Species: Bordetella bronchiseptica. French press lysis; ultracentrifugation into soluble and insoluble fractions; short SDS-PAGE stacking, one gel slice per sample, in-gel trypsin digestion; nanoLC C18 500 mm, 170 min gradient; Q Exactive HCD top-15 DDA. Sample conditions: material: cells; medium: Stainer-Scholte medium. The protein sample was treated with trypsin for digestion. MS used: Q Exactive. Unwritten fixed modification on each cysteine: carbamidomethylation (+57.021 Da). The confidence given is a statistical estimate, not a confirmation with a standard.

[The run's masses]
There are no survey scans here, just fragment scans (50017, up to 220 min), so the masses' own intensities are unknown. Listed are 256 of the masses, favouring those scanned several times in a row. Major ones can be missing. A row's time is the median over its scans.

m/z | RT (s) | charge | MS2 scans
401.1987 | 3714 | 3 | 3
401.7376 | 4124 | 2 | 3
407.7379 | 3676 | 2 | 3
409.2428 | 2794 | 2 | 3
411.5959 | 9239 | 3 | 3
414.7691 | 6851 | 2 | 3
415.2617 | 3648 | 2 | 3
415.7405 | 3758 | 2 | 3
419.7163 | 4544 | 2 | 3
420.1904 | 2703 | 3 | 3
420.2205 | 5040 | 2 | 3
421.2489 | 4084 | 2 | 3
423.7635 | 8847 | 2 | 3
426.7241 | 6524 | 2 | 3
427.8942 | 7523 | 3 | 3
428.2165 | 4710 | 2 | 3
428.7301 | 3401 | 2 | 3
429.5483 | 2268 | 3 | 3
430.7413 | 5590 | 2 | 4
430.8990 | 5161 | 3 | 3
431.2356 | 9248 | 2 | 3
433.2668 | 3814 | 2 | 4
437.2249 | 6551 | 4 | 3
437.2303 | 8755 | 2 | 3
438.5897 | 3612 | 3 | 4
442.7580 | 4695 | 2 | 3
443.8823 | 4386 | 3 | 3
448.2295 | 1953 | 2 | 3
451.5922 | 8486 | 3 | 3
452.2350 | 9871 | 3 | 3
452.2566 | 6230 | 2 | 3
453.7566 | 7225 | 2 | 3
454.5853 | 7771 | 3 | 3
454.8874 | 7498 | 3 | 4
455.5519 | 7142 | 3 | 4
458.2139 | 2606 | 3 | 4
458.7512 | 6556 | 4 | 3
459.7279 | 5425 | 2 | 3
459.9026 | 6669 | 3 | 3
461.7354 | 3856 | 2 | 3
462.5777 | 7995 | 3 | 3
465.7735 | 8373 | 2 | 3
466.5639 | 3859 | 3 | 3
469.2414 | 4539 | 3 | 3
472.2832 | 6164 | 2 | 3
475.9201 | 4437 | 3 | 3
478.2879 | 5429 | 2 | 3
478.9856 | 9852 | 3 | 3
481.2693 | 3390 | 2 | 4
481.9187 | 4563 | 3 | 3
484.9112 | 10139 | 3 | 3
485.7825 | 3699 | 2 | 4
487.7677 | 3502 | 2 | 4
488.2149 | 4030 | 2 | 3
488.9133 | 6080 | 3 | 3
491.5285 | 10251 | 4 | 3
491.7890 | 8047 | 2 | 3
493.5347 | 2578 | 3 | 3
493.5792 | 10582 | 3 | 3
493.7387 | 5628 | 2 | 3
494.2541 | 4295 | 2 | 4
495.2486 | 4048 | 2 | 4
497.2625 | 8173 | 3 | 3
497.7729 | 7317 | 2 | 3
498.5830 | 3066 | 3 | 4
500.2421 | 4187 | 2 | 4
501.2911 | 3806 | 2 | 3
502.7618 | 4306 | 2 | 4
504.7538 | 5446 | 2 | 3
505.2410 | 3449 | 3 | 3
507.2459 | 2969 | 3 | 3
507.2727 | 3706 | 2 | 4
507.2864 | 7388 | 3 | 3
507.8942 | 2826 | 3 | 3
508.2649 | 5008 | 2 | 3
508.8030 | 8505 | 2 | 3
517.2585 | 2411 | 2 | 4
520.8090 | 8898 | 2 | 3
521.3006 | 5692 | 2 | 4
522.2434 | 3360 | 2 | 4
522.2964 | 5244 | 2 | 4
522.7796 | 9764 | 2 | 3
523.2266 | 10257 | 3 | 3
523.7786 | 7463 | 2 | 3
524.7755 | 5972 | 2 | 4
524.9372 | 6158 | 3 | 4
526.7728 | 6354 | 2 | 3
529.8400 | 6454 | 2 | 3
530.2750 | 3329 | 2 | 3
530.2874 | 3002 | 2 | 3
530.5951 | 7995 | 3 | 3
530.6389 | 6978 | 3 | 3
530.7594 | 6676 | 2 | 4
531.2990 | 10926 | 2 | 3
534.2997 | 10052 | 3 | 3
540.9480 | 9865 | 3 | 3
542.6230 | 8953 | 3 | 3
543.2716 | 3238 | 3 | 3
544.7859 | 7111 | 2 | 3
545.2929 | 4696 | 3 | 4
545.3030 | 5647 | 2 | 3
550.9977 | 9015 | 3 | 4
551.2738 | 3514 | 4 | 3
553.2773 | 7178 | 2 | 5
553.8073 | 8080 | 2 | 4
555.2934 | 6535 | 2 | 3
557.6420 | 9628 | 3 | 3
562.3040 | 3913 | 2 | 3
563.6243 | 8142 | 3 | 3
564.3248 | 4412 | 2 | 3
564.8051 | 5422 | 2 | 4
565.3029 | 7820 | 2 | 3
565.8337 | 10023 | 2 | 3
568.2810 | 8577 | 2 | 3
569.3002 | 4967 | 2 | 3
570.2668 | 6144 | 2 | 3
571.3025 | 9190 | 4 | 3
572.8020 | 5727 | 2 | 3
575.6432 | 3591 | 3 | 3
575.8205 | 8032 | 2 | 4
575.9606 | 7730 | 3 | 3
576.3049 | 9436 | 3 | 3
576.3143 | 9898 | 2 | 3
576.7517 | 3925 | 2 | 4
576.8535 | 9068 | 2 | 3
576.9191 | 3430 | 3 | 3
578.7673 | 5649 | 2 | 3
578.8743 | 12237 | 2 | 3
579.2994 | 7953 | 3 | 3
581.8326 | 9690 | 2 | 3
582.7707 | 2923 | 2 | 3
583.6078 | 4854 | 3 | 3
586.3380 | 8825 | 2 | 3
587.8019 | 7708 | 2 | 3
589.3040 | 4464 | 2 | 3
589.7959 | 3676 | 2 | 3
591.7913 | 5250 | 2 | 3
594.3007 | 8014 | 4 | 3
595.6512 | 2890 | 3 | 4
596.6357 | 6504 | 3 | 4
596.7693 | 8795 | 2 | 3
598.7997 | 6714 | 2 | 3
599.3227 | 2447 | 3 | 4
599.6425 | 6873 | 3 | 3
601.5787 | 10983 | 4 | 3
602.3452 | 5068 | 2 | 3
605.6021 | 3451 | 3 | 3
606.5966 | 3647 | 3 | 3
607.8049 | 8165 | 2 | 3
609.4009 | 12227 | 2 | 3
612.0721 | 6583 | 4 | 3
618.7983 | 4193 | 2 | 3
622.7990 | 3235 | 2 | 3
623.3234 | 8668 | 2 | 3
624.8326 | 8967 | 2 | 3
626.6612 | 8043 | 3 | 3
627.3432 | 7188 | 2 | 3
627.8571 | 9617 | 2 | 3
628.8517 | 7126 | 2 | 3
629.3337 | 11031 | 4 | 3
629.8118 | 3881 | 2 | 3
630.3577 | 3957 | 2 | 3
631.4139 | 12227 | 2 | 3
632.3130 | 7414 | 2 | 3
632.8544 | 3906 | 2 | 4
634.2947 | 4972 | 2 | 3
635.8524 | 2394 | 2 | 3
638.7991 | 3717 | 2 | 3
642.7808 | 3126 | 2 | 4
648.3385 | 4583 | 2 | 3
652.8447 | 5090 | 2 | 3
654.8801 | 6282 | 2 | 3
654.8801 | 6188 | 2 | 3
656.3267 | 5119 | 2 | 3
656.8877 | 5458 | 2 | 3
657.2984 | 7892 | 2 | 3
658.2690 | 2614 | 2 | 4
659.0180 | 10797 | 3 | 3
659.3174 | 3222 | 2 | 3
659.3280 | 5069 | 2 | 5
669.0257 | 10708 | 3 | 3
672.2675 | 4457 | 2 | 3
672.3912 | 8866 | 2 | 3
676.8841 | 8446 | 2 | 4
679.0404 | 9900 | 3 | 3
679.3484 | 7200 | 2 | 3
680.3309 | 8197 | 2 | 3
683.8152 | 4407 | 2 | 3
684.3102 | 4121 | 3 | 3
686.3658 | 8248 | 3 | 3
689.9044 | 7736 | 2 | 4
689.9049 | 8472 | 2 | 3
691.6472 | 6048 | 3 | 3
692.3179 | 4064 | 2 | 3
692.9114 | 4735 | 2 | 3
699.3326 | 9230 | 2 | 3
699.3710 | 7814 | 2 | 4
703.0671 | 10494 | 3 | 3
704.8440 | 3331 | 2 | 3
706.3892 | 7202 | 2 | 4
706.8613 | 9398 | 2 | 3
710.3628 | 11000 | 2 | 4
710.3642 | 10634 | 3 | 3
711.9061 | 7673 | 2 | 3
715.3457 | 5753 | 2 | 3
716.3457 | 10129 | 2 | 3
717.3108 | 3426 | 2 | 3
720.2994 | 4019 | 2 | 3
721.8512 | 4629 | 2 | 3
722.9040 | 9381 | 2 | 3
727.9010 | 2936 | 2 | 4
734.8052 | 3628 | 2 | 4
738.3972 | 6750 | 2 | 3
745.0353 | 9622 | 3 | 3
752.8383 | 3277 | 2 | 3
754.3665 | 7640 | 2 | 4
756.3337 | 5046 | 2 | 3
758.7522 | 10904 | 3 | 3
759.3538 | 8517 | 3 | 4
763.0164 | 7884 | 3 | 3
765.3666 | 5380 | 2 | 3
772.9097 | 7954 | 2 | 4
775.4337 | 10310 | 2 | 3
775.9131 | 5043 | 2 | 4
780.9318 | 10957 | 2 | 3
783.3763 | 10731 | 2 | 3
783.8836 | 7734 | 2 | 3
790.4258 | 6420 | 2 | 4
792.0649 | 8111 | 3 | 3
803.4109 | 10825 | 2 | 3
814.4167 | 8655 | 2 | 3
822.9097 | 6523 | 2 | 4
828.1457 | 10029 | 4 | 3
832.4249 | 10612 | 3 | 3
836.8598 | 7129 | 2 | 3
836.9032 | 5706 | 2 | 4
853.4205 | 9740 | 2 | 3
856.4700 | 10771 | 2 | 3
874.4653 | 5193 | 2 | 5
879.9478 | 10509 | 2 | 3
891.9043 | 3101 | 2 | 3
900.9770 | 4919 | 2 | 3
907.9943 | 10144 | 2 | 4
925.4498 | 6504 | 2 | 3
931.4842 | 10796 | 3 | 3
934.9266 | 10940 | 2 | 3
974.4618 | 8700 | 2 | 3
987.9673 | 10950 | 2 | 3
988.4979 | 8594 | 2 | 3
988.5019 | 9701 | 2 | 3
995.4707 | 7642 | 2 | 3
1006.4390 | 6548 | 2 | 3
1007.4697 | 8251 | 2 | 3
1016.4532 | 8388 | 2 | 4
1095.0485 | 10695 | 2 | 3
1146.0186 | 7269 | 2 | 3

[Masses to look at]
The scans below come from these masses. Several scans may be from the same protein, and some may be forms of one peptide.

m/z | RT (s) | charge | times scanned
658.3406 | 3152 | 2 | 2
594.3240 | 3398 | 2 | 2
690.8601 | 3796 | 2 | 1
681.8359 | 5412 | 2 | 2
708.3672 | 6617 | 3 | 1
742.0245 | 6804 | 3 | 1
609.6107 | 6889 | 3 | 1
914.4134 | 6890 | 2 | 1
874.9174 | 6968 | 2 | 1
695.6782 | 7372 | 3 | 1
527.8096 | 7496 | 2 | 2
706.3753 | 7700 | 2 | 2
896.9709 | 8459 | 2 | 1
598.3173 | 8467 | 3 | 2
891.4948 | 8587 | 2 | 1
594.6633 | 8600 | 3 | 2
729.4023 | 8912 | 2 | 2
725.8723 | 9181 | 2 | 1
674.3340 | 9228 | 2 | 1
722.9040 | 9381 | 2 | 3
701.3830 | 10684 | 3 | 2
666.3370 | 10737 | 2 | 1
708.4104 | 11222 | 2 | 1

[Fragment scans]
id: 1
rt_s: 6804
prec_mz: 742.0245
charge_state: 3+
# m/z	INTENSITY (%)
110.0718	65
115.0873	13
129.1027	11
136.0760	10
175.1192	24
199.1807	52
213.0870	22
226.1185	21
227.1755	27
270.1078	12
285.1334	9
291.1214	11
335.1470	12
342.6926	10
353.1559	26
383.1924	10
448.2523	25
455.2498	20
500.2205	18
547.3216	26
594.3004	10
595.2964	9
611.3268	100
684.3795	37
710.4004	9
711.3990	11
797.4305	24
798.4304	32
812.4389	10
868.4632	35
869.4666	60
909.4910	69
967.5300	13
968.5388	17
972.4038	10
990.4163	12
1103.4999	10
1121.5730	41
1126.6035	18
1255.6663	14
What it could be:
* NTHFMNSTGLPDPQHVTTAR 0.99
From: serine-type D-Ala-D-Ala carboxypeptidase (L490_5024, A0ABR4RFS0)
Marked peaks: y8+ 909.4910, imm(H) 110.0718, y10+ 1121.5730, y6+ 684.3795, y5+ 547.3216, b3+ 353.1559, y4+ 448.2523, y1+ 175.1192, int PD 213.0870, int PQ 226.1185, y8++ 455.2498, b9+ 990.4163, b3-H2O+ 335.1470, b9-H2O+ 972.4038, b10+ 1103.4999, int GLPD 383.1924, y7+ 812.4389, y6++ 342.6926, int HF 285.1334
Another precursor seems to contribute: LIEGTVASVPPQGGR [z=2] - b2+ 227.1755, y6+ 611.3268, y7+ 710.4004, y8+ 797.4305, y9+ 868.4632, y10+ 967.5300

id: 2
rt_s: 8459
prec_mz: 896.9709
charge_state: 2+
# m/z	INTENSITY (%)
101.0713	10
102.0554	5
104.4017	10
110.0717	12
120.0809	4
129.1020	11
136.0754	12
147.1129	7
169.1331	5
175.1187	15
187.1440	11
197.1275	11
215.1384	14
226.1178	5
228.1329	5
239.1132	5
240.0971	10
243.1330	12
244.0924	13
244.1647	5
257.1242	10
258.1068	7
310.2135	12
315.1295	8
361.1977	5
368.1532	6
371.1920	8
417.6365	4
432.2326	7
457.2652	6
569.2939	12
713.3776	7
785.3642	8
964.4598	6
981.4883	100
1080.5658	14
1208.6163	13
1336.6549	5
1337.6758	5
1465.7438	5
What it could be:
* LTLEQQVPVSEHAWR 0.99
From: serine-type D-Ala-D-Ala carboxypeptidase (L490_5024, A0ABR4RFS0)
Marked peaks: y8+ 981.4883, y1+ 175.1187, y9+ 1080.5658, b2+ 215.1384, y10+ 1208.6163, imm(H) 110.0717, y4+ 569.2939, int LE 243.1330, b3-H2O+ 310.2135, a2+ 187.1440, b2-H2O+ 197.1275, int QQ 257.1242, int EQ-H2O 240.0971, imm(Q) 101.0713, y6+ 785.3642, int LEQ 371.1920, int EQ 258.1068, y3+ 432.2326, b6+ 713.3776, b4+ 457.2652, y8-NH3+ 964.4598, imm(E) 102.0554, y2+ 361.1977, int QV 228.1329

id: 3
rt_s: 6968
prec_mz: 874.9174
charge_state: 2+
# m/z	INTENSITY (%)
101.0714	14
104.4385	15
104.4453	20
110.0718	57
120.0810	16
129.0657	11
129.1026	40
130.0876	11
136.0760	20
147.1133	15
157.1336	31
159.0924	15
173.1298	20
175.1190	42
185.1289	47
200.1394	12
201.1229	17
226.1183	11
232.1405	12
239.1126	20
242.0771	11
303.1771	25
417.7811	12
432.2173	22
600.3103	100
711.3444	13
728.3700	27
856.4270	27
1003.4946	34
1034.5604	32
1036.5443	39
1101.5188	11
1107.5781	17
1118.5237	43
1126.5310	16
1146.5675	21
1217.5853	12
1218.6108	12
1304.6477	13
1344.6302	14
What it could be:
* LASDGSVDFQQPAEAGR picked at isotope +1 0.99
From: Pertactin autotransporter (prn, Q03035)
Marked peaks: y6+ 600.3103, b2+ 185.1289, y10+ 1118.5237, y1+ 175.1190, y9+ 1003.4946, a2+ 157.1336, y7+ 728.3700, y8+ 856.4270, y3+ 303.1771, y4+ 432.2173, imm(F) 120.0810, y13-NH3+ 1344.6302, imm(Q) 101.0714, y7-NH3+ 711.3444, y2+ 232.1405, y11+ 1217.5853, int QP 226.1183, int AG 129.0657

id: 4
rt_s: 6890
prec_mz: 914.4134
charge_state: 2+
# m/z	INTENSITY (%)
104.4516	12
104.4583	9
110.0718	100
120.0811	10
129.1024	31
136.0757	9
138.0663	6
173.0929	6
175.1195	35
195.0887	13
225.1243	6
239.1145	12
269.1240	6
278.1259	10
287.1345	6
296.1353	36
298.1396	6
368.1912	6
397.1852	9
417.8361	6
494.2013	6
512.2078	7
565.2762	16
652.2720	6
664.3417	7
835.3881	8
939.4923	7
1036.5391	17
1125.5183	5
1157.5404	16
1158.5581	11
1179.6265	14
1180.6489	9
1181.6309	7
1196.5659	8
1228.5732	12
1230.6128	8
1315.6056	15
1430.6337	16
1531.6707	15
What it could be:
* TGHTDSAGYCLVSTAMR picked at isotope +1 0.99
From: serine-type D-Ala-D-Ala carboxypeptidase (L490_5024, A0ABR4RFS0)
Marked peaks: imm(H) 110.0718, b3+ 296.1353, y1+ 175.1195, y13+ 1430.6337, y5+ 565.2762, y10+ 1157.5404, y14+ 1531.6707, y12+ 1315.6056, int GH 195.0887, int HT 239.1145, y11+ 1228.5732, b3-H2O+ 278.1259, imm(Y) 136.0757, b4+ 397.1852, b5+ 512.2078, y6+ 664.3417, int TA 173.0929, b7-H2O+ 652.2720, b5-H2O+ 494.2013

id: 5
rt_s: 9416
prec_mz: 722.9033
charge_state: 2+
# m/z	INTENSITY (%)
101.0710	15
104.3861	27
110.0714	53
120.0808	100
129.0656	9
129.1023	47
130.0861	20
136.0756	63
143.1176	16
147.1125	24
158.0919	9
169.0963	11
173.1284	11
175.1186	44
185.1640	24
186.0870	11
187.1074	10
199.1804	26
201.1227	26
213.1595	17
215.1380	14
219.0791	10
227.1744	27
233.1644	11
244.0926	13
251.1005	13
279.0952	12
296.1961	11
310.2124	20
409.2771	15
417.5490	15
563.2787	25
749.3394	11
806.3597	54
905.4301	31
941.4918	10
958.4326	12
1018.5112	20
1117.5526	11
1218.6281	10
What it could be:
* ILTVLVGADSEATR 0.99
From: serine-type D-Ala-D-Ala carboxypeptidase (L490_5024, A0ABR4RFS0)
Marked peaks: y8+ 806.3597, y1+ 175.1186, y9+ 905.4301, b2+ 227.1744, a2+ 199.1804, y5+ 563.2787, y10+ 1018.5112, b3-H2O+ 310.2124, b4-H2O+ 409.2771, int GAD 244.0926, y7+ 749.3394, y12+ 1218.6281, y1-NH3+ 158.0919

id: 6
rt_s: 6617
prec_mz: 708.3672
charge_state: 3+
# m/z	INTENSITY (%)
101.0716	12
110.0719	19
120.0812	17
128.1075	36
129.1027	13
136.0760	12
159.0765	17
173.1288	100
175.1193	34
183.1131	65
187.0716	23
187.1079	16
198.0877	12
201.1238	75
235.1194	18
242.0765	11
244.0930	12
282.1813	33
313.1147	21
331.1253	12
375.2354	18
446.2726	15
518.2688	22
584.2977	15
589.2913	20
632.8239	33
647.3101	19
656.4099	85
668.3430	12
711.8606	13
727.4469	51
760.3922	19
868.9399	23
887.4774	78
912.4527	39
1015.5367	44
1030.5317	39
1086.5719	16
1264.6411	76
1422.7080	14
What it could be:
* VTVSGGSLSAPHGNVIETGGGAR 0.99
From: Pertactin autotransporter (prn, Q03035)
Marked peaks: a2+ 173.1288, b14+ 1264.6411, b2+ 201.1238, b2-H2O+ 183.1131, y20++ 912.4527, y11+ 1030.5317, y1+ 175.1193, b3-H2O+ 282.1813, b14++ 632.8239, y19++ 868.9399, y6+ 518.2688, imm(H) 110.0719, y8+ 760.3922, y7+ 647.3101, int PH 235.1194, int SA 159.0765, int VS 187.1079, y12++ 584.2977, y15+ 1422.7080, y15++ 711.8606, y14++ 668.3430
Another precursor seems to contribute: ADGSAQCAPLASLR [z=2] - b2+ 187.0716, b3+ 244.0930, b4+ 331.1253, y3+ 375.2354, y4+ 446.2726, y6+ 656.4099, y7+ 727.4469, y8+ 887.4774, y9+ 1015.5367, y10+ 1086.5719

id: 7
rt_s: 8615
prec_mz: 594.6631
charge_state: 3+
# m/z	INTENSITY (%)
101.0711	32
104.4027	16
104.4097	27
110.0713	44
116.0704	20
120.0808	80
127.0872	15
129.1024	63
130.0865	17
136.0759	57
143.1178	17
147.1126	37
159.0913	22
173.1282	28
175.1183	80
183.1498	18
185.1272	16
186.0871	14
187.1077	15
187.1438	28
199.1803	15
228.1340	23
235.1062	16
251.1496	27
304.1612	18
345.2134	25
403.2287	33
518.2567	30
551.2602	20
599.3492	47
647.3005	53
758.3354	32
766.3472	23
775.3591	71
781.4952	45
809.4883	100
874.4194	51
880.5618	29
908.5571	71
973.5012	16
What it could be:
* TLRVEPLVVQEDVER 0.99
From: serine-type D-Ala-D-Ala carboxypeptidase (L490_5024, A0ABR4RFS0)
Marked peaks: b7+ 809.4883, y1+ 175.1183, b8+ 908.5571, y6+ 775.3591, y5+ 647.3005, y7+ 874.4194, b5+ 599.3492, a7+ 781.4952, y3+ 403.2287, imm(Q) 101.0711, y6-NH3+ 758.3354, y4+ 518.2567, a8+ 880.5618, a2+ 187.1438, int VQ 228.1340, y2+ 304.1612, y8+ 973.5012

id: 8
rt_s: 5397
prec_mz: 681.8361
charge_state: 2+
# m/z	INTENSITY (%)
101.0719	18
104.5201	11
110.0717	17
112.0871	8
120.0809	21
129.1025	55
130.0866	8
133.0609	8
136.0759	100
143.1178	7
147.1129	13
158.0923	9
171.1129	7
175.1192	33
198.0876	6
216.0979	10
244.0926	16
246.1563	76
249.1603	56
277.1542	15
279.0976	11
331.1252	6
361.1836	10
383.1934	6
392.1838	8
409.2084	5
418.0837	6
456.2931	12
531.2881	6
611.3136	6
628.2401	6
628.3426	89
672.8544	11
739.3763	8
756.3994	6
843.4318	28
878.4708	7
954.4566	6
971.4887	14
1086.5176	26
What it could be:
* LYDQSQPGLDAR 0.99
From: serine-type D-Ala-D-Ala carboxypeptidase (L490_5024, A0ABR4RFS0)
Marked peaks: imm(Y) 136.0759, y6+ 628.3426, y2+ 246.1563, a2+ 249.1603, y1+ 175.1192, y8+ 843.4318, y10+ 1086.5176, imm(Q) 101.0719, int DQ 244.0926, b2+ 277.1542, y9+ 971.4887, int YD 279.0976, y3+ 361.1836, int QS 216.0979, y1-NH3+ 158.0923, b3+ 392.1838, y7-NH3+ 739.3763, imm(R-NH3) 112.0871, int GL-CO 143.1178, int GL 171.1129, y5+ 531.2881, int QS-H2O 198.0876, int DQS 331.1252, y9-NH3+ 954.4566, y6-NH3+ 611.3136, y7+ 756.3994, int PGLD 383.1934

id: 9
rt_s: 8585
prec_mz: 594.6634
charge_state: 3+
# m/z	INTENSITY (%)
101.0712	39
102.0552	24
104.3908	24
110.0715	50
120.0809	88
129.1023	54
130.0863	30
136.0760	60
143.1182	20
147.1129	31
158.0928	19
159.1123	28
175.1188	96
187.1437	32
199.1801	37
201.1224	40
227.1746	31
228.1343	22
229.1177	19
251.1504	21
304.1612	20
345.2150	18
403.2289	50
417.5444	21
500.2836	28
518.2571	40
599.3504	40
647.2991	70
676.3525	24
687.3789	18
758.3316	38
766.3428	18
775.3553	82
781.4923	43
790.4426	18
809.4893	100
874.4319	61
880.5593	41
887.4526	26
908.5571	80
The same precursor as scan 7. The peaks in common include scan 7's b8+, y1+, y2+, y3+, y4+, y5+, y6+ and y7+.
What it could be:
* TLRVEPLVVQEDVER 0.99
From: serine-type D-Ala-D-Ala carboxypeptidase (L490_5024, A0ABR4RFS0)
Marked peaks: b7+ 809.4893, y1+ 175.1188, y6+ 775.3553, b8+ 908.5571, y5+ 647.2991, y7+ 874.4319, y3+ 403.2289, a7+ 781.4923, a8+ 880.5593, b5+ 599.3504, y4+ 518.2571, int VE-CO 201.1224, imm(Q) 101.0712, y6-NH3+ 758.3316, a2+ 187.1437, imm(E) 102.0552, int VQ 228.1343, y2+ 304.1612, y1-NH3+ 158.0928, int VE 229.1177

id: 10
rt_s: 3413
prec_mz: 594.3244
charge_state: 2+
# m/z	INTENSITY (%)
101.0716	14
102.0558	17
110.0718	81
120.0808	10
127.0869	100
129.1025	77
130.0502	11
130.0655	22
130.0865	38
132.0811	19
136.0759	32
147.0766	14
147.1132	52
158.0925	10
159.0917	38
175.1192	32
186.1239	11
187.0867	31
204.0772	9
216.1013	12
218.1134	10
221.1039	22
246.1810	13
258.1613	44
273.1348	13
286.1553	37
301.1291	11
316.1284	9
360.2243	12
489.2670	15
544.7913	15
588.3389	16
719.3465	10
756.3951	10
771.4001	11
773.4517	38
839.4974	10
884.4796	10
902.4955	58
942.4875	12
What it could be:
* VWEGKVENVK 0.99
From: serine-type D-Ala-D-Ala carboxypeptidase (L490_5024, A0ABR4RFS0)
Marked peaks: y1-H2O+ 129.1025, y8+ 902.4955, y1+ 147.1132, a2+ 258.1613, y1-NH3+ 130.0865, y7+ 773.4517, imm(W) 159.0917, b2+ 286.1553, imm(E) 102.0558, y5+ 588.3389, y9++ 544.7913, y4+ 489.2670, y2+ 246.1810, y3+ 360.2243, y8-H2O+ 884.4796

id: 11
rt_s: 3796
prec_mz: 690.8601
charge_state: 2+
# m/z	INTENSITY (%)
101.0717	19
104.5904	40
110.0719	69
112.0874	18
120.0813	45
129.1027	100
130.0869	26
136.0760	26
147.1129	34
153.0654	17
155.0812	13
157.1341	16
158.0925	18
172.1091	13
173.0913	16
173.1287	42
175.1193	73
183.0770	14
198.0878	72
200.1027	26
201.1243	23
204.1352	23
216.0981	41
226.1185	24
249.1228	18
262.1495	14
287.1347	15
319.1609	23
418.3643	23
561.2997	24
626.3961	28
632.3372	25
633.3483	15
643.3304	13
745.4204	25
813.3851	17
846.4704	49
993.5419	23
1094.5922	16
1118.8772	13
What it could be:
* GSAATFTLANKDGK 0.99
From: Pertactin autotransporter (prn, Q03035)
Marked peaks: y1-H2O+ 129.1027, b3-H2O+ 198.0878, y8+ 846.4704, imm(F) 120.0813, b3+ 216.0981, y1+ 147.1129, y1-NH3+ 130.0869, y6+ 632.3372, y7+ 745.4204, y5+ 561.2997, y3+ 319.1609, y9+ 993.5419, y2+ 204.1352, y10+ 1094.5922, b4+ 287.1347

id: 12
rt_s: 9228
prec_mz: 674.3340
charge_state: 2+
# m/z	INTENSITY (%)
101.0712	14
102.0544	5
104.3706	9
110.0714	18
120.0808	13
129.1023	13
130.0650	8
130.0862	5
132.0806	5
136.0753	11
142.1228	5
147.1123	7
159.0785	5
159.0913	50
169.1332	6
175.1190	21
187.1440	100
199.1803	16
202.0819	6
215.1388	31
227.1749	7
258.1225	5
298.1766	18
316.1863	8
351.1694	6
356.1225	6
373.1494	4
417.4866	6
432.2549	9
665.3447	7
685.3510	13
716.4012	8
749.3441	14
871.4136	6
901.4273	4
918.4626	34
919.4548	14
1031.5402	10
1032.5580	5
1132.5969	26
What it could be:
* LLWADPSVDGM[Oxidation]K 0.90
From: serine-type D-Ala-D-Ala carboxypeptidase (L490_5024, A0ABR4RFS0)
Marked peaks: imm(W) 159.0913, a2+ 199.1803, y7+ 749.3441, y1-H2O+ 129.1023, y7-CH4SO+ 685.3510, y1+ 147.1123, b2+ 227.1749, y9-CH4SO+ 871.4136, y3+ 351.1694, y1-NH3+ 130.0862
Another precursor seems to contribute: TITISDNGIGLSR [z=2] - y1+ 175.1190, b2+ 215.1388, b3+ 316.1863, y4+ 432.2549, y7+ 716.4012, y9+ 918.4626, y11+ 1132.5969

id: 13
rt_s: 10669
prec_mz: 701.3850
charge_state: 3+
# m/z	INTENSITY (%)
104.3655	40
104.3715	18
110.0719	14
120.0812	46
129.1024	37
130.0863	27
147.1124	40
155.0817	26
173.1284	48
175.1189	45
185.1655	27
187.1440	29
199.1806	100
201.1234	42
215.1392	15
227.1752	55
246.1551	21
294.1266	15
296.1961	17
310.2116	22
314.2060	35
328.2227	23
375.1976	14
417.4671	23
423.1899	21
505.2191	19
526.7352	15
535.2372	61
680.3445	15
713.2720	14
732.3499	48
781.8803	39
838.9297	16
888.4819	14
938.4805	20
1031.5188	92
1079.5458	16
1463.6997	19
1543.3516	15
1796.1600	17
What it could be:
* ILTVLVGADSEATRAEESLK 0.90
From: serine-type D-Ala-D-Ala carboxypeptidase (L490_5024, A0ABR4RFS0)
Marked peaks: a2+ 199.1806, b2+ 227.1752, y14++ 732.3499, y1+ 147.1124, y15++ 781.8803, y1-H2O+ 129.1024, int LTV 314.2060, y1-NH3+ 130.0863, b3+ 328.2227, b3-H2O+ 310.2116, y18++ 938.4805, y14+ 1463.6997, int LTV-H2O 296.1961

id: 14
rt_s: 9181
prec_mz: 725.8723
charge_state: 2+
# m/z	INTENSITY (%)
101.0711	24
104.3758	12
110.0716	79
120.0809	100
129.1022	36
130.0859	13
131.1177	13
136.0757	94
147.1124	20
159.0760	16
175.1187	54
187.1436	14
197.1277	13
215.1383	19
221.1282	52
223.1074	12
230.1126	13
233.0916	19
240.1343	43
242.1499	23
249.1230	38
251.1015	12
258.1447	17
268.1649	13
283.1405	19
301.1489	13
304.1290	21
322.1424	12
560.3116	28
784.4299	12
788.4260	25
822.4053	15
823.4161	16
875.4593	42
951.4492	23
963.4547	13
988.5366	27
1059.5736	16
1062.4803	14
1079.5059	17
What it could be:
* ASVLQEFDGAGTVR picked at isotope +1 0.99
From: Pertactin autotransporter (prn, Q03035)
Marked peaks: imm(F) 120.0809, y1+ 175.1187, b3-H2O+ 240.1343, y6+ 560.3116, imm(Q) 101.0711, y9+ 951.4492, b3+ 258.1447, y10+ 1079.5059, y8+ 13C 823.4161, b2+ 159.0760, y8+ 822.4053, y10-NH3+ 1062.4803, int AGT 230.1126

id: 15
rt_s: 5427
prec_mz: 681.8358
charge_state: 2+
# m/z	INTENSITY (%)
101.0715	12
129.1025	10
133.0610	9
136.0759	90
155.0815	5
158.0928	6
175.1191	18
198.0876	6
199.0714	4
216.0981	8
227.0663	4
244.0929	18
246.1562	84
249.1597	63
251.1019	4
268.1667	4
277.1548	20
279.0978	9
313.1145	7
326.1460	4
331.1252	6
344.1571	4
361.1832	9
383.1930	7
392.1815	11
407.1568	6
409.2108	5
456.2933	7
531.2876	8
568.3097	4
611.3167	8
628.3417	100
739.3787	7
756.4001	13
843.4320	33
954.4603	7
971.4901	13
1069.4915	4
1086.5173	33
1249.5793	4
The same precursor as scan 8. Shared peaks include scan 8's y2+, y3+, y5+, y6+, y7+, y8+, y9+ and y10+.
What it could be:
* LYDQSQPGLDAR 0.99
From: serine-type D-Ala-D-Ala carboxypeptidase (L490_5024, A0ABR4RFS0)
Marked peaks: y6+ 628.3417, imm(Y) 136.0759, y2+ 246.1562, a2+ 249.1597, y8+ 843.4320, y10+ 1086.5173, b2+ 277.1548, int DQ 244.0929, y1+ 175.1191, y9+ 971.4901, y7+ 756.4001, imm(Q) 101.0715, b3+ 392.1815, y3+ 361.1832, int YD 279.0978, y5+ 531.2876, int QS 216.0981, y6-NH3+ 611.3167, y9-NH3+ 954.4603, int PGLD 383.1930, y7-NH3+ 739.3787, int DQS-H2O 313.1145, int YDQ 407.1568, y1-NH3+ 158.0928, int QS-H2O 198.0876, int DQS 331.1252, int PG 155.0815, y11+ 1249.5793, y10-NH3+ 1069.4915, int YD-CO 251.1019, y3-NH3+ 344.1571, int PGL 268.1667

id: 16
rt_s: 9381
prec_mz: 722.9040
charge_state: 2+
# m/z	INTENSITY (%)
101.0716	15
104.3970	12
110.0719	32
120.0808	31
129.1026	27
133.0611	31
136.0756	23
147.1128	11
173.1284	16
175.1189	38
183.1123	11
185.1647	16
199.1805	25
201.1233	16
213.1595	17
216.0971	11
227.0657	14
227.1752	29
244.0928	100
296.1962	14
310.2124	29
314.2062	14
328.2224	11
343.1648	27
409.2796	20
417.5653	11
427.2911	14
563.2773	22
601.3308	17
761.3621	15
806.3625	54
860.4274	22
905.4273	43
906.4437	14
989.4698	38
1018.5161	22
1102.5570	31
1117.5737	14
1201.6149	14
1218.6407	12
Same precursor as scan 5. Recurring here: that scan's b2+, y1+, y5+, y8+, y9+, y10+ and y12+.
What it could be:
* ILTVLVGADSEATR 0.99
From: serine-type D-Ala-D-Ala carboxypeptidase (L490_5024, A0ABR4RFS0)
Marked peaks: y8+ 806.3625, y9+ 905.4273, y1+ 175.1189, b3-H2O+ 310.2124, b2+ 227.1752, a2+ 199.1805, y10+ 1018.5161, y5+ 563.2773, b4-H2O+ 409.2796, y11+ 1117.5737, y12-NH3+ 1201.6149, b4+ 427.2911, int LTV-H2O 296.1962, int LTV 314.2062, y12+ 1218.6407, b3+ 328.2224
Another precursor seems to contribute: DQVLEVCPELSR [z=2] - b2+ 244.0928, y5+ 601.3308, y6+ 761.3621, y7+ 860.4274, y8+ 989.4698, y9+ 1102.5570

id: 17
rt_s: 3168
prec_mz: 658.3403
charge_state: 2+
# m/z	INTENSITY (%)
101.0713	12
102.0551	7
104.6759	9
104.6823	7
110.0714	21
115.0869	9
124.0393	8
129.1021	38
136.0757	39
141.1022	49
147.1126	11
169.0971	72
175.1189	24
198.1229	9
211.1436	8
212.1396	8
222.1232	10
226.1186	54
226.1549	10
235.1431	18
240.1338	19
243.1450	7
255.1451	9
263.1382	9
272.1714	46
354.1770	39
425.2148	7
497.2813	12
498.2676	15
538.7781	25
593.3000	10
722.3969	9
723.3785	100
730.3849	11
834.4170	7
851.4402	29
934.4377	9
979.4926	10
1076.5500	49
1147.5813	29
What it could be:
* QPEAPAPQPPAGR 0.70
* something else 0.30
From: Pertactin autotransporter (prn, Q03035), if the peptide is right
Marked peaks: b2+ 226.1186, y1+ 175.1189, a1+ 101.0713, y5+ 497.2813, y7+ 722.3969, a2+ 198.1229, imm(E) 102.0551

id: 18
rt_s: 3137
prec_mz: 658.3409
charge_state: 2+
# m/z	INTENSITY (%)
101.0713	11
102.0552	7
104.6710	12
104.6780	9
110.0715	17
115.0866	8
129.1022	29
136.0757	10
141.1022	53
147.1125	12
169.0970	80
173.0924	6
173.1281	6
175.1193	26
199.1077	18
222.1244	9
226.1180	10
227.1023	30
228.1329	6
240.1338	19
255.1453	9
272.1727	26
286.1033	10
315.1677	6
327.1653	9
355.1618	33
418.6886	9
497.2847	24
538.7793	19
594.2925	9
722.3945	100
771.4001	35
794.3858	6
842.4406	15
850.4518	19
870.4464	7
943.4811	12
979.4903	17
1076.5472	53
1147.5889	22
What it could be:
* QPEAPAPQPPAGR 0.90
From: Pertactin autotransporter (prn, Q03035)
Marked peaks: y7+ 722.3945, b3+ 355.1618, y1+ 175.1193, y5+ 497.2847, int APA 240.1338, a1+ 101.0713, b2+ 226.1180, a3+ 327.1653, b6+ 594.2925, imm(E) 102.0552

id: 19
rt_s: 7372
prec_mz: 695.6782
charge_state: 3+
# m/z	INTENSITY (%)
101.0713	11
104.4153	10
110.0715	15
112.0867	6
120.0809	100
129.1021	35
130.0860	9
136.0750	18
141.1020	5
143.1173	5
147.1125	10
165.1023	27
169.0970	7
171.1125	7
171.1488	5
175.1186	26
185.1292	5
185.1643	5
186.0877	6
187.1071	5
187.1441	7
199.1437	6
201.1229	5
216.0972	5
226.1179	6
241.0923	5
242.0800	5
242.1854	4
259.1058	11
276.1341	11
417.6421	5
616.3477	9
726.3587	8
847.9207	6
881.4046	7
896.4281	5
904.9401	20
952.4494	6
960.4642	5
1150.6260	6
What it could be:
* FQNGSVTSSGQLFDEGVRR picked at isotope +1 0.90
From: Pertactin autotransporter (prn, Q03035)
Marked peaks: imm(F) 120.0809, y1+ 175.1186, y17++ 904.9401, b2+ 276.1341, imm(Q) 101.0713, b2-NH3+ 259.1058, y5+ 616.3477, y13++ 726.3587, int SV-H2O 169.0970, int GQ 186.0877, imm(R-NH3) 112.0867, y16++ 847.9207, int SV 187.1071, y17-NH3++ 896.4281, y18-NH3++ 960.4642, int VT 201.1229

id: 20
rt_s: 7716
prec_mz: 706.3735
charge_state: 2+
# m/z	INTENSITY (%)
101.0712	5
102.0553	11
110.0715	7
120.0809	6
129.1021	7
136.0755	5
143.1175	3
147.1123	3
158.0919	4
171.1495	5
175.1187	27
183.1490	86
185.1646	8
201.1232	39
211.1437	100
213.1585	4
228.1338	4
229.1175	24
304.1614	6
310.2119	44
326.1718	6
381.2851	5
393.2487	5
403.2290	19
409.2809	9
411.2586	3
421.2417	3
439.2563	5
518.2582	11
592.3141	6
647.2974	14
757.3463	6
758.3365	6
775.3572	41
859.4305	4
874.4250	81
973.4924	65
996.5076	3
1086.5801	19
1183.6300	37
Against scan 7, the neutral mass is about 370.24 Da lighter. The peaks in common include that scan's y1+, y2+, y3+, y4+, y5+, y6+, y7+ and y8+. Shifted by that mass: that scan's b5+ to 229.1175 (b2+ here), b7+ to 439.2563 (b4+ here).
What it could be:
* VEPLVVQEDVER 0.99
From: serine-type D-Ala-D-Ala carboxypeptidase (L490_5024, A0ABR4RFS0)
Marked peaks: int PL 211.1437, int PL-CO 183.1490, y7+ 874.4250, y8+ 973.4924, int PLV 310.2119, y6+ 775.3572, a2+ 201.1232, y10+ 1183.6300, y1+ 175.1187, b2+ 229.1175, y9+ 1086.5801, y3+ 403.2290, y5+ 647.2974, imm(E) 102.0553, y4+ 518.2582, int PLVV 409.2809, int LV-CO 185.1646, y10++ 592.3141, b3+ 326.1718, y6-NH3+ 758.3365, y2+ 304.1614, y6-H2O+ 757.3463, b4+ 439.2563, imm(Q) 101.0712, int VQ 228.1338, y1-NH3+ 158.0919, int LV 213.1585, b4-H2O+ 421.2417, a4+ 411.2586

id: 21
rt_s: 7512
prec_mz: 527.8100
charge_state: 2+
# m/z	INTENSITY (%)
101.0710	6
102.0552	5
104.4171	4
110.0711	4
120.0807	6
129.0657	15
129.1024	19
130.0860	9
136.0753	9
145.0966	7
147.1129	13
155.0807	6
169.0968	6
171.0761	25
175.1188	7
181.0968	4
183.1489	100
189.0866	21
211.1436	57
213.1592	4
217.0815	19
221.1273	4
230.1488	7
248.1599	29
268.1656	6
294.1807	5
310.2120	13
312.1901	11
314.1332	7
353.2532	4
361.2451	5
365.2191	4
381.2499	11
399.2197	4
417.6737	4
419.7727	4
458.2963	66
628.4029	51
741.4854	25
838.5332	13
What it could be:
* TDPLVAPLTK 0.99
From: serine-type D-Ala-D-Ala carboxypeptidase (L490_5024, A0ABR4RFS0)
Marked peaks: int PL-CO 183.1489, y4+ 458.2963, int PL 211.1436, y6+ 628.4029, y2+ 248.1599, y7+ 741.4854, a2+ 189.0866, y1-H2O+ 129.1024, b2+ 217.0815, y1+ 147.1129, y8+ 838.5332, int PLV 310.2120, int PLVA 381.2499, int PLT 312.1901, y1-NH3+ 130.0860, y2-H2O+ 230.1488, b3+ 314.1332, int VAP 268.1656, int AP 169.0968, y3+ 361.2451, int PLT-H2O 294.1807, y8++ 419.7727, int LV 213.1592

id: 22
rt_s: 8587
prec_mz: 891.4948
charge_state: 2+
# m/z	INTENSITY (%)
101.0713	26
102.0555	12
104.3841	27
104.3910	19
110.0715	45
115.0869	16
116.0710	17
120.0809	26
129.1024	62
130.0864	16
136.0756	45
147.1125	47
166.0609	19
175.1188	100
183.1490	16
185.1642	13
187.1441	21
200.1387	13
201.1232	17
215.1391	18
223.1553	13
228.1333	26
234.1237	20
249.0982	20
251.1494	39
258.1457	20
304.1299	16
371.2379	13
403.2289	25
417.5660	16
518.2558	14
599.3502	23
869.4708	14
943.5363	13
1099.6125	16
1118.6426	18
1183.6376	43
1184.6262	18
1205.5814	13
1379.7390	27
The same neutral mass as scan 9, in a different charge state and at about the same time. Recurring here: scan 9's b5+, y1+, y3+ and y4+.
What it could be:
* TLRVEPLVVQEDVER 0.90
From: serine-type D-Ala-D-Ala carboxypeptidase (L490_5024, A0ABR4RFS0)
Marked peaks: y1+ 175.1188, y10+ 1183.6376, b12+ 1379.7390, imm(Q) 101.0713, y3+ 403.2289, b5+ 599.3502, a2+ 187.1441, b10-NH3+ 1118.6426, b2+ 215.1391, y4+ 518.2558, b3+ 371.2379, imm(E) 102.0555

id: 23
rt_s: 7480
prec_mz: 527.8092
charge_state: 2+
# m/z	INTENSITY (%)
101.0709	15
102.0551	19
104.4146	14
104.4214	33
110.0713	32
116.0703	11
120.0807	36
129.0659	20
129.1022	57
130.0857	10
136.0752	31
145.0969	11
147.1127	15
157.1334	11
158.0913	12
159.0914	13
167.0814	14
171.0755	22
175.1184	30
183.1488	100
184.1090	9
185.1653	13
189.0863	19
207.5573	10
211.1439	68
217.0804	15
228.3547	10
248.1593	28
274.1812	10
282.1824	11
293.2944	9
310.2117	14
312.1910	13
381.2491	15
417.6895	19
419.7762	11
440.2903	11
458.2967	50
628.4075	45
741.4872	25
The same precursor as scan 21. Shared peaks include that scan's b2+, y1+, y2+, y4+, y6+, y7+ and y8++.
What it could be:
* TDPLVAPLTK 0.99
From: serine-type D-Ala-D-Ala carboxypeptidase (L490_5024, A0ABR4RFS0)
Marked peaks: y1-H2O+ 129.1022, y4+ 458.2967, y6+ 628.4075, y2+ 248.1593, y7+ 741.4872, a2+ 189.0863, y1+ 147.1127, int PLVA 381.2491, b2+ 217.0804, int PLV 310.2117, int PLT 312.1910, int APL 282.1824, y4-H2O+ 440.2903, y8++ 419.7762, y1-NH3+ 130.0857

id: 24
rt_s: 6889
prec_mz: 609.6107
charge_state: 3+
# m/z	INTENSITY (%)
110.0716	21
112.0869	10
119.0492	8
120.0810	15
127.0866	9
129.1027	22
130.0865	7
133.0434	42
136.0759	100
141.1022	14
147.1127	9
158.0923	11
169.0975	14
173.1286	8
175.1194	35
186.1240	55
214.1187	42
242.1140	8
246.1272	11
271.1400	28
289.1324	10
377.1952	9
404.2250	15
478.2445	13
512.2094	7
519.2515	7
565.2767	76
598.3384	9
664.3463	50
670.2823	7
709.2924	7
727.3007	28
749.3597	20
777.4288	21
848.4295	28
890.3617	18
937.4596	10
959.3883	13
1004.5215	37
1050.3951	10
What it could be:
* TGHTDSAGYCLVSTAMR 0.99
From: serine-type D-Ala-D-Ala carboxypeptidase (L490_5024, A0ABR4RFS0)
Marked peaks: imm(Y) 136.0759, y5+ 565.2767, y6+ 664.3463, imm(C(cam)) 133.0434, y1+ 175.1194, b8+ 727.3007, imm(H) 110.0716, y7+ 777.4288, b9+ 890.3617, y4+ 478.2445, y1-NH3+ 158.0923, b10+ 1050.3951, y2-NH3+ 289.1324, imm(R-NH3) 112.0869, y8+ 937.4596, y3+ 377.1952, b5+ 512.2094, b7+ 670.2823, b8-H2O+ 709.2924

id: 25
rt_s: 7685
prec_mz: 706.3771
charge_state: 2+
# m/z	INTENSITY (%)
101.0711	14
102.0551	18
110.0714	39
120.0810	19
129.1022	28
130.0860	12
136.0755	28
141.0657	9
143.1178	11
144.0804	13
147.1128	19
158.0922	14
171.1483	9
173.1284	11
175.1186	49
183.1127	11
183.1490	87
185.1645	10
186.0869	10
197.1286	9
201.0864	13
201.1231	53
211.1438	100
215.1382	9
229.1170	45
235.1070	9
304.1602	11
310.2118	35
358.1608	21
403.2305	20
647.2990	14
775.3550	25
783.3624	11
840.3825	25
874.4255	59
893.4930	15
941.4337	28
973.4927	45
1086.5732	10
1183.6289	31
Same precursor as scan 20. Recurring here: that scan's y2+, y3+, y5+, y6+, y7+, y8+, y9+ and y10+.
What it could be:
* VEPLVVQEDVER 0.99
From: serine-type D-Ala-D-Ala carboxypeptidase (L490_5024, A0ABR4RFS0)
Marked peaks: y7+ 874.4255, a2+ 201.1231, y1+ 175.1186, b2+ 229.1170, y8+ 973.4927, int PLV 310.2118, y10+ 1183.6289, y6+ 775.3550, y3+ 403.2305, imm(E) 102.0551, y1-NH3+ 158.0922, y5+ 647.2990, imm(Q) 101.0711, y2+ 304.1602, y9+ 1086.5732

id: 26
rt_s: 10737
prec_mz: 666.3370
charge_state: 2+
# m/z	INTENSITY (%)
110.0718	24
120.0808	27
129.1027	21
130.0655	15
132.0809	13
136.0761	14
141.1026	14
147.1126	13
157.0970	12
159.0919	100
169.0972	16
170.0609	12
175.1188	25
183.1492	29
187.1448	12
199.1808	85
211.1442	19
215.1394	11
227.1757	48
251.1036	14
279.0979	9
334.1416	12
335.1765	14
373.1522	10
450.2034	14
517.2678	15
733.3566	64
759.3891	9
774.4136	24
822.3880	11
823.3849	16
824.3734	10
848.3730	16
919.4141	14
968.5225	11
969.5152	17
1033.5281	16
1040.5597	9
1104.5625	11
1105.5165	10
Against scan 12, this peptide measures about 15.99 Da lighter. The peaks in common include that scan's b2+ and y1+. Moved by the same mass: that scan's y3+ to 335.1765, y7+ to 733.3566.
What it could be:
* LLWADPSVDGMK 0.99
From: serine-type D-Ala-D-Ala carboxypeptidase (L490_5024, A0ABR4RFS0)
Marked peaks: imm(W) 159.0919, a2+ 199.1808, y7+ 733.3566, b2+ 227.1757, y1-H2O+ 129.1027, y8+ 848.3730, y3+ 335.1765, y9+ 919.4141, y4+ 450.2034, y1+ 147.1126, y10+ 1105.5165, int WAD 373.1522

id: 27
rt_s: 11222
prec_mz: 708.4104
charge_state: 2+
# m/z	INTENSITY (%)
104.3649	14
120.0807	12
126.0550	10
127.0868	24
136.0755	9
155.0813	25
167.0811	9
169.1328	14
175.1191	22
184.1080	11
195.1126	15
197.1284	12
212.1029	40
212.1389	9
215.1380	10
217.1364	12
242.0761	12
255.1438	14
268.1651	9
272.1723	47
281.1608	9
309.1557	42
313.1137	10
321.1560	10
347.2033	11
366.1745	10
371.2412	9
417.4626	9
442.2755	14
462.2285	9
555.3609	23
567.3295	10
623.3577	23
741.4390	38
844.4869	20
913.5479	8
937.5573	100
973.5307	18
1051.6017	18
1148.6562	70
What it could be:
* LGPPNPVWLAVPR 0.99
From: serine-type D-Ala-D-Ala carboxypeptidase (L490_5024, A0ABR4RFS0)
Marked peaks: y8+ 937.5573, y10+ 1148.6562, y2+ 272.1723, int PPN 309.1557, int PN 212.1029, y6+ 741.4390, int GP 155.0813, int GP-CO 127.0868, y11++ 623.3577, y5+ 555.3609, y1+ 175.1191, y9+ 1051.6017, int PP 195.1126, y2-NH3+ 255.1438, y4+ 442.2755, int PV-CO 169.1328, int PV 197.1284, int PN-CO 184.1080, b4-H2O+ 347.2033, int PVWLA 567.3295, int GPPN 366.1745, y3+ 371.2412, b3+ 268.1651

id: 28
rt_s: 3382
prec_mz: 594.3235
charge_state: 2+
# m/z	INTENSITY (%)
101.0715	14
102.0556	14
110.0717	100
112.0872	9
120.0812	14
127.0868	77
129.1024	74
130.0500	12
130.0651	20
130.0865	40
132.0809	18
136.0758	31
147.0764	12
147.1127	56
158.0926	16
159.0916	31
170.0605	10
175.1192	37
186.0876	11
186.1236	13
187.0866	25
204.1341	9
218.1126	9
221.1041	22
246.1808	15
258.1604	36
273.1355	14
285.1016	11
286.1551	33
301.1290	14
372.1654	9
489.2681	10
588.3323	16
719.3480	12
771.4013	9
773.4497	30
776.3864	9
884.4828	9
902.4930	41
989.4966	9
The same precursor as scan 10. Shared peaks include that scan's b2+, y1+, y2+, y4+, y5+, y7+ and y8+.
What it could be:
* VWEGKVENVK 0.98
From: serine-type D-Ala-D-Ala carboxypeptidase (L490_5024, A0ABR4RFS0)
Marked peaks: y1-H2O+ 129.1024, y1+ 147.1127, y8+ 902.4930, y1-NH3+ 130.0865, a2+ 258.1604, b2+ 286.1551, imm(W) 159.0916, y7+ 773.4497, y5+ 588.3323, y2+ 246.1808, imm(E) 102.0556, y4+ 489.2681, y8-H2O+ 884.4828

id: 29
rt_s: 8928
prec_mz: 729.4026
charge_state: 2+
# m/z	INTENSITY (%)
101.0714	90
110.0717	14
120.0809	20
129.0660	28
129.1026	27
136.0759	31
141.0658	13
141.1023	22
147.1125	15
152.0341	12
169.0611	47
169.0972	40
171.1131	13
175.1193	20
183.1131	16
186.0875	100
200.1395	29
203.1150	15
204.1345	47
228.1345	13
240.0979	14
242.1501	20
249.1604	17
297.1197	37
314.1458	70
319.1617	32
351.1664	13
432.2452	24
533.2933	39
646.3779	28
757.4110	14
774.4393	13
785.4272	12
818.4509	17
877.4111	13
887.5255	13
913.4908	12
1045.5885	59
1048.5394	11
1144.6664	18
What it could be:
* GQQVGTLQLTLDGK 0.99
From: serine-type D-Ala-D-Ala carboxypeptidase (L490_5024, A0ABR4RFS0)
Marked peaks: b2+ 186.0875, imm(Q) 101.0714, b3+ 314.1458, y10+ 1045.5885, b2-NH3+ 169.0611, y2+ 204.1345, y5+ 533.2933, b3-NH3+ 297.1197, y3+ 319.1617, int QV-CO 200.1395, y6+ 646.3779, y1-H2O+ 129.1026, y4+ 432.2452, int LQ 242.1501, y11+ 1144.6664, y1+ 147.1125, y7-NH3+ 757.4110, y8+ 887.5255, int QV 228.1345, y7+ 774.4393

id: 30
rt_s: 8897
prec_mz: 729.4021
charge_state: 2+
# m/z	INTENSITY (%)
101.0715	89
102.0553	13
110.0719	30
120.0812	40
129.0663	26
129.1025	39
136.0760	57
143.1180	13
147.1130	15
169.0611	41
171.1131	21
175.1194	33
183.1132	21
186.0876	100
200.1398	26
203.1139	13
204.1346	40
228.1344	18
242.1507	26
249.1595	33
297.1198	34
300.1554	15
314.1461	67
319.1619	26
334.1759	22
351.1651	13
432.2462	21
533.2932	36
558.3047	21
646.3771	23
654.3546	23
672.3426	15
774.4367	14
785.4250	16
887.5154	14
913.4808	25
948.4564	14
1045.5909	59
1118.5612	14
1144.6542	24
Same precursor as scan 29. The peaks in common include scan 29's y3+, y4+, y5+, y6+, y7+, y8+, y10+ and y11+.
What it could be:
* GQQVGTLQLTLDGK 0.99
From: serine-type D-Ala-D-Ala carboxypeptidase (L490_5024, A0ABR4RFS0)
Marked peaks: b2+ 186.0876, imm(Q) 101.0715, b3+ 314.1461, y10+ 1045.5909, b2-NH3+ 169.0611, y2+ 204.1346, y1-H2O+ 129.1025, y5+ 533.2932, b3-NH3+ 297.1198, int LQ 242.1507, int QV-CO 200.1398, y3+ 319.1619, y11+ 1144.6542, y6+ 646.3771, y4+ 432.2462, int QV 228.1344, y1+ 147.1130, y7+ 774.4367, y8+ 887.5154

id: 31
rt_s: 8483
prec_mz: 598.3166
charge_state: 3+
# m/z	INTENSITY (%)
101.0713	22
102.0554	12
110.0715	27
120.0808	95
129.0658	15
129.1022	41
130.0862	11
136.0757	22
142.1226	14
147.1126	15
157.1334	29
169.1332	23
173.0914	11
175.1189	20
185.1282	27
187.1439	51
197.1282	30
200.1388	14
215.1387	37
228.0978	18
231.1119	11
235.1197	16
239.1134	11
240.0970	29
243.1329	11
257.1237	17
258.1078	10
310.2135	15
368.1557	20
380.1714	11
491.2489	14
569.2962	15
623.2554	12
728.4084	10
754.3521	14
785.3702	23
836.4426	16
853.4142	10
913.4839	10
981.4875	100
The same neutral mass as scan 2, at another charge and at about the same time. The peaks in common include scan 2's b2+, y1+, y4+, y6+ and y8+.
What it could be:
* LTLEQQVPVSEHAWR 0.90
From: serine-type D-Ala-D-Ala carboxypeptidase (L490_5024, A0ABR4RFS0)
Marked peaks: y8+ 981.4875, a2+ 187.1439, b2+ 215.1387, b2-H2O+ 197.1282, imm(H) 110.0715, y6+ 785.3702, imm(Q) 101.0713, y1+ 175.1189, y4+ 569.2962, b3-H2O+ 310.2135, y8++ 491.2489, imm(E) 102.0554

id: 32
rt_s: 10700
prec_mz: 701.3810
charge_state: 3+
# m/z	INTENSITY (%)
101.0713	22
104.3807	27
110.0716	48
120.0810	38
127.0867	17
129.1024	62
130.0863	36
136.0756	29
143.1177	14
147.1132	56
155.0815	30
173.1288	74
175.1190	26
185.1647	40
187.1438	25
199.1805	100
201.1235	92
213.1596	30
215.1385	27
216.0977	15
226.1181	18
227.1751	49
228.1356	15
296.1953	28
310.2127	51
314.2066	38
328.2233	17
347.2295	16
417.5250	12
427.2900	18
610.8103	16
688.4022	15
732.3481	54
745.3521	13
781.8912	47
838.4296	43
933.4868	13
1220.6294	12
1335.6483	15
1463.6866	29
The same precursor as scan 13. The peaks in common include scan 13's b2+, b3+, y1+, y14+, y14++ and y15++.
What it could be:
* ILTVLVGADSEATRAEESLK 0.99
From: serine-type D-Ala-D-Ala carboxypeptidase (L490_5024, A0ABR4RFS0)
Marked peaks: a2+ 199.1805, int TV 201.1235, int TV-CO 173.1288, y1-H2O+ 129.1024, y1+ 147.1132, y14++ 732.3481, b3-H2O+ 310.2127, b2+ 227.1751, y15++ 781.8912, y16++ 838.4296, int VL-CO 185.1647, int LTV 314.2066, y1-NH3+ 130.0863, int VL 213.1596, y14+ 1463.6866, int LTV-H2O 296.1953, int LT 215.1385, int LT-CO 187.1438, b4+ 427.2900, b3+ 328.2233, y3+ 347.2295, y11++ 610.8103, y12+ 1335.6483, int VGA 228.1356, y8+ 933.4868, y11+ 1220.6294

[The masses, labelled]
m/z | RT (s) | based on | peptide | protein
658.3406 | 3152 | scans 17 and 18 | QPEAPAPQPPAGR | prn
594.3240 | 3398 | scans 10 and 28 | VWEGKVENVK | serine-type D-Ala-D-Ala carboxypeptidase (A0ABR4RFS0)
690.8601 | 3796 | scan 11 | GSAATFTLANKDGK | prn
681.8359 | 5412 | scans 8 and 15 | LYDQSQPGLDAR | serine-type D-Ala-D-Ala carboxypeptidase (A0ABR4RFS0)
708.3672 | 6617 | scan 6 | VTVSGGSLSAPHGNVIETGGGAR | prn
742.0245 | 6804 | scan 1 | NTHFMNSTGLPDPQHVTTAR | serine-type D-Ala-D-Ala carboxypeptidase (A0ABR4RFS0)
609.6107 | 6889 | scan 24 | TGHTDSAGYCLVSTAMR | serine-type D-Ala-D-Ala carboxypeptidase (A0ABR4RFS0)
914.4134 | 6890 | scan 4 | TGHTDSAGYCLVSTAMR picked at isotope +1 | serine-type D-Ala-D-Ala carboxypeptidase (A0ABR4RFS0)
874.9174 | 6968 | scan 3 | LASDGSVDFQQPAEAGR picked at isotope +1 | prn
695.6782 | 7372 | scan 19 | FQNGSVTSSGQLFDEGVRR picked at isotope +1 | prn
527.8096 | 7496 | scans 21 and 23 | TDPLVAPLTK | serine-type D-Ala-D-Ala carboxypeptidase (A0ABR4RFS0)
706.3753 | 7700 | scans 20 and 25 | VEPLVVQEDVER | serine-type D-Ala-D-Ala carboxypeptidase (A0ABR4RFS0)
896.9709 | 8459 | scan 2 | LTLEQQVPVSEHAWR | serine-type D-Ala-D-Ala carboxypeptidase (A0ABR4RFS0)
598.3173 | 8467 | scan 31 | LTLEQQVPVSEHAWR | serine-type D-Ala-D-Ala carboxypeptidase (A0ABR4RFS0)
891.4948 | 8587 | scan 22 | TLRVEPLVVQEDVER | serine-type D-Ala-D-Ala carboxypeptidase (A0ABR4RFS0)
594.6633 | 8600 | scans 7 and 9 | TLRVEPLVVQEDVER | serine-type D-Ala-D-Ala carboxypeptidase (A0ABR4RFS0)
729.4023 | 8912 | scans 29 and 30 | GQQVGTLQLTLDGK | serine-type D-Ala-D-Ala carboxypeptidase (A0ABR4RFS0)
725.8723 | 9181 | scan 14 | ASVLQEFDGAGTVR picked at isotope +1 | prn
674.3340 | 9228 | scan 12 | LLWADPSVDGM[Oxidation]K | serine-type D-Ala-D-Ala carboxypeptidase (A0ABR4RFS0)
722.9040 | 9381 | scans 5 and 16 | ILTVLVGADSEATR | serine-type D-Ala-D-Ala carboxypeptidase (A0ABR4RFS0)
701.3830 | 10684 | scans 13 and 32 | ILTVLVGADSEATRAEESLK | serine-type D-Ala-D-Ala carboxypeptidase (A0ABR4RFS0)
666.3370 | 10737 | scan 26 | LLWADPSVDGMK | serine-type D-Ala-D-Ala carboxypeptidase (A0ABR4RFS0)
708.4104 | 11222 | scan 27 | LGPPNPVWLAVPR | serine-type D-Ala-D-Ala carboxypeptidase (A0ABR4RFS0)

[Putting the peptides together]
- Scans 1, 2, 4, 5, 7, 8, 9, 10, 12, 13, 15, 16, 20, 21, 22, 23, 24, 25, 26, 27, 28, 29, 30, 31 and 32: 13 peptides of serine-type D-Ala-D-Ala carboxypeptidase (L490_5024, A0ABR4RFS0). These scans cover residues 119-133, 194-213, 251-279, 284-303, 317-351 and 364-402 of its 418 residues.
- Scans 3, 6, 11, 14, 18 and 19: 6 peptides of Pertactin autotransporter (prn, Q03035). These scans cover residues 93-111, 327-349, 452-468, 532-545, 598-610 and 846-859 of its 916 residues. Scan 17 may belong here too.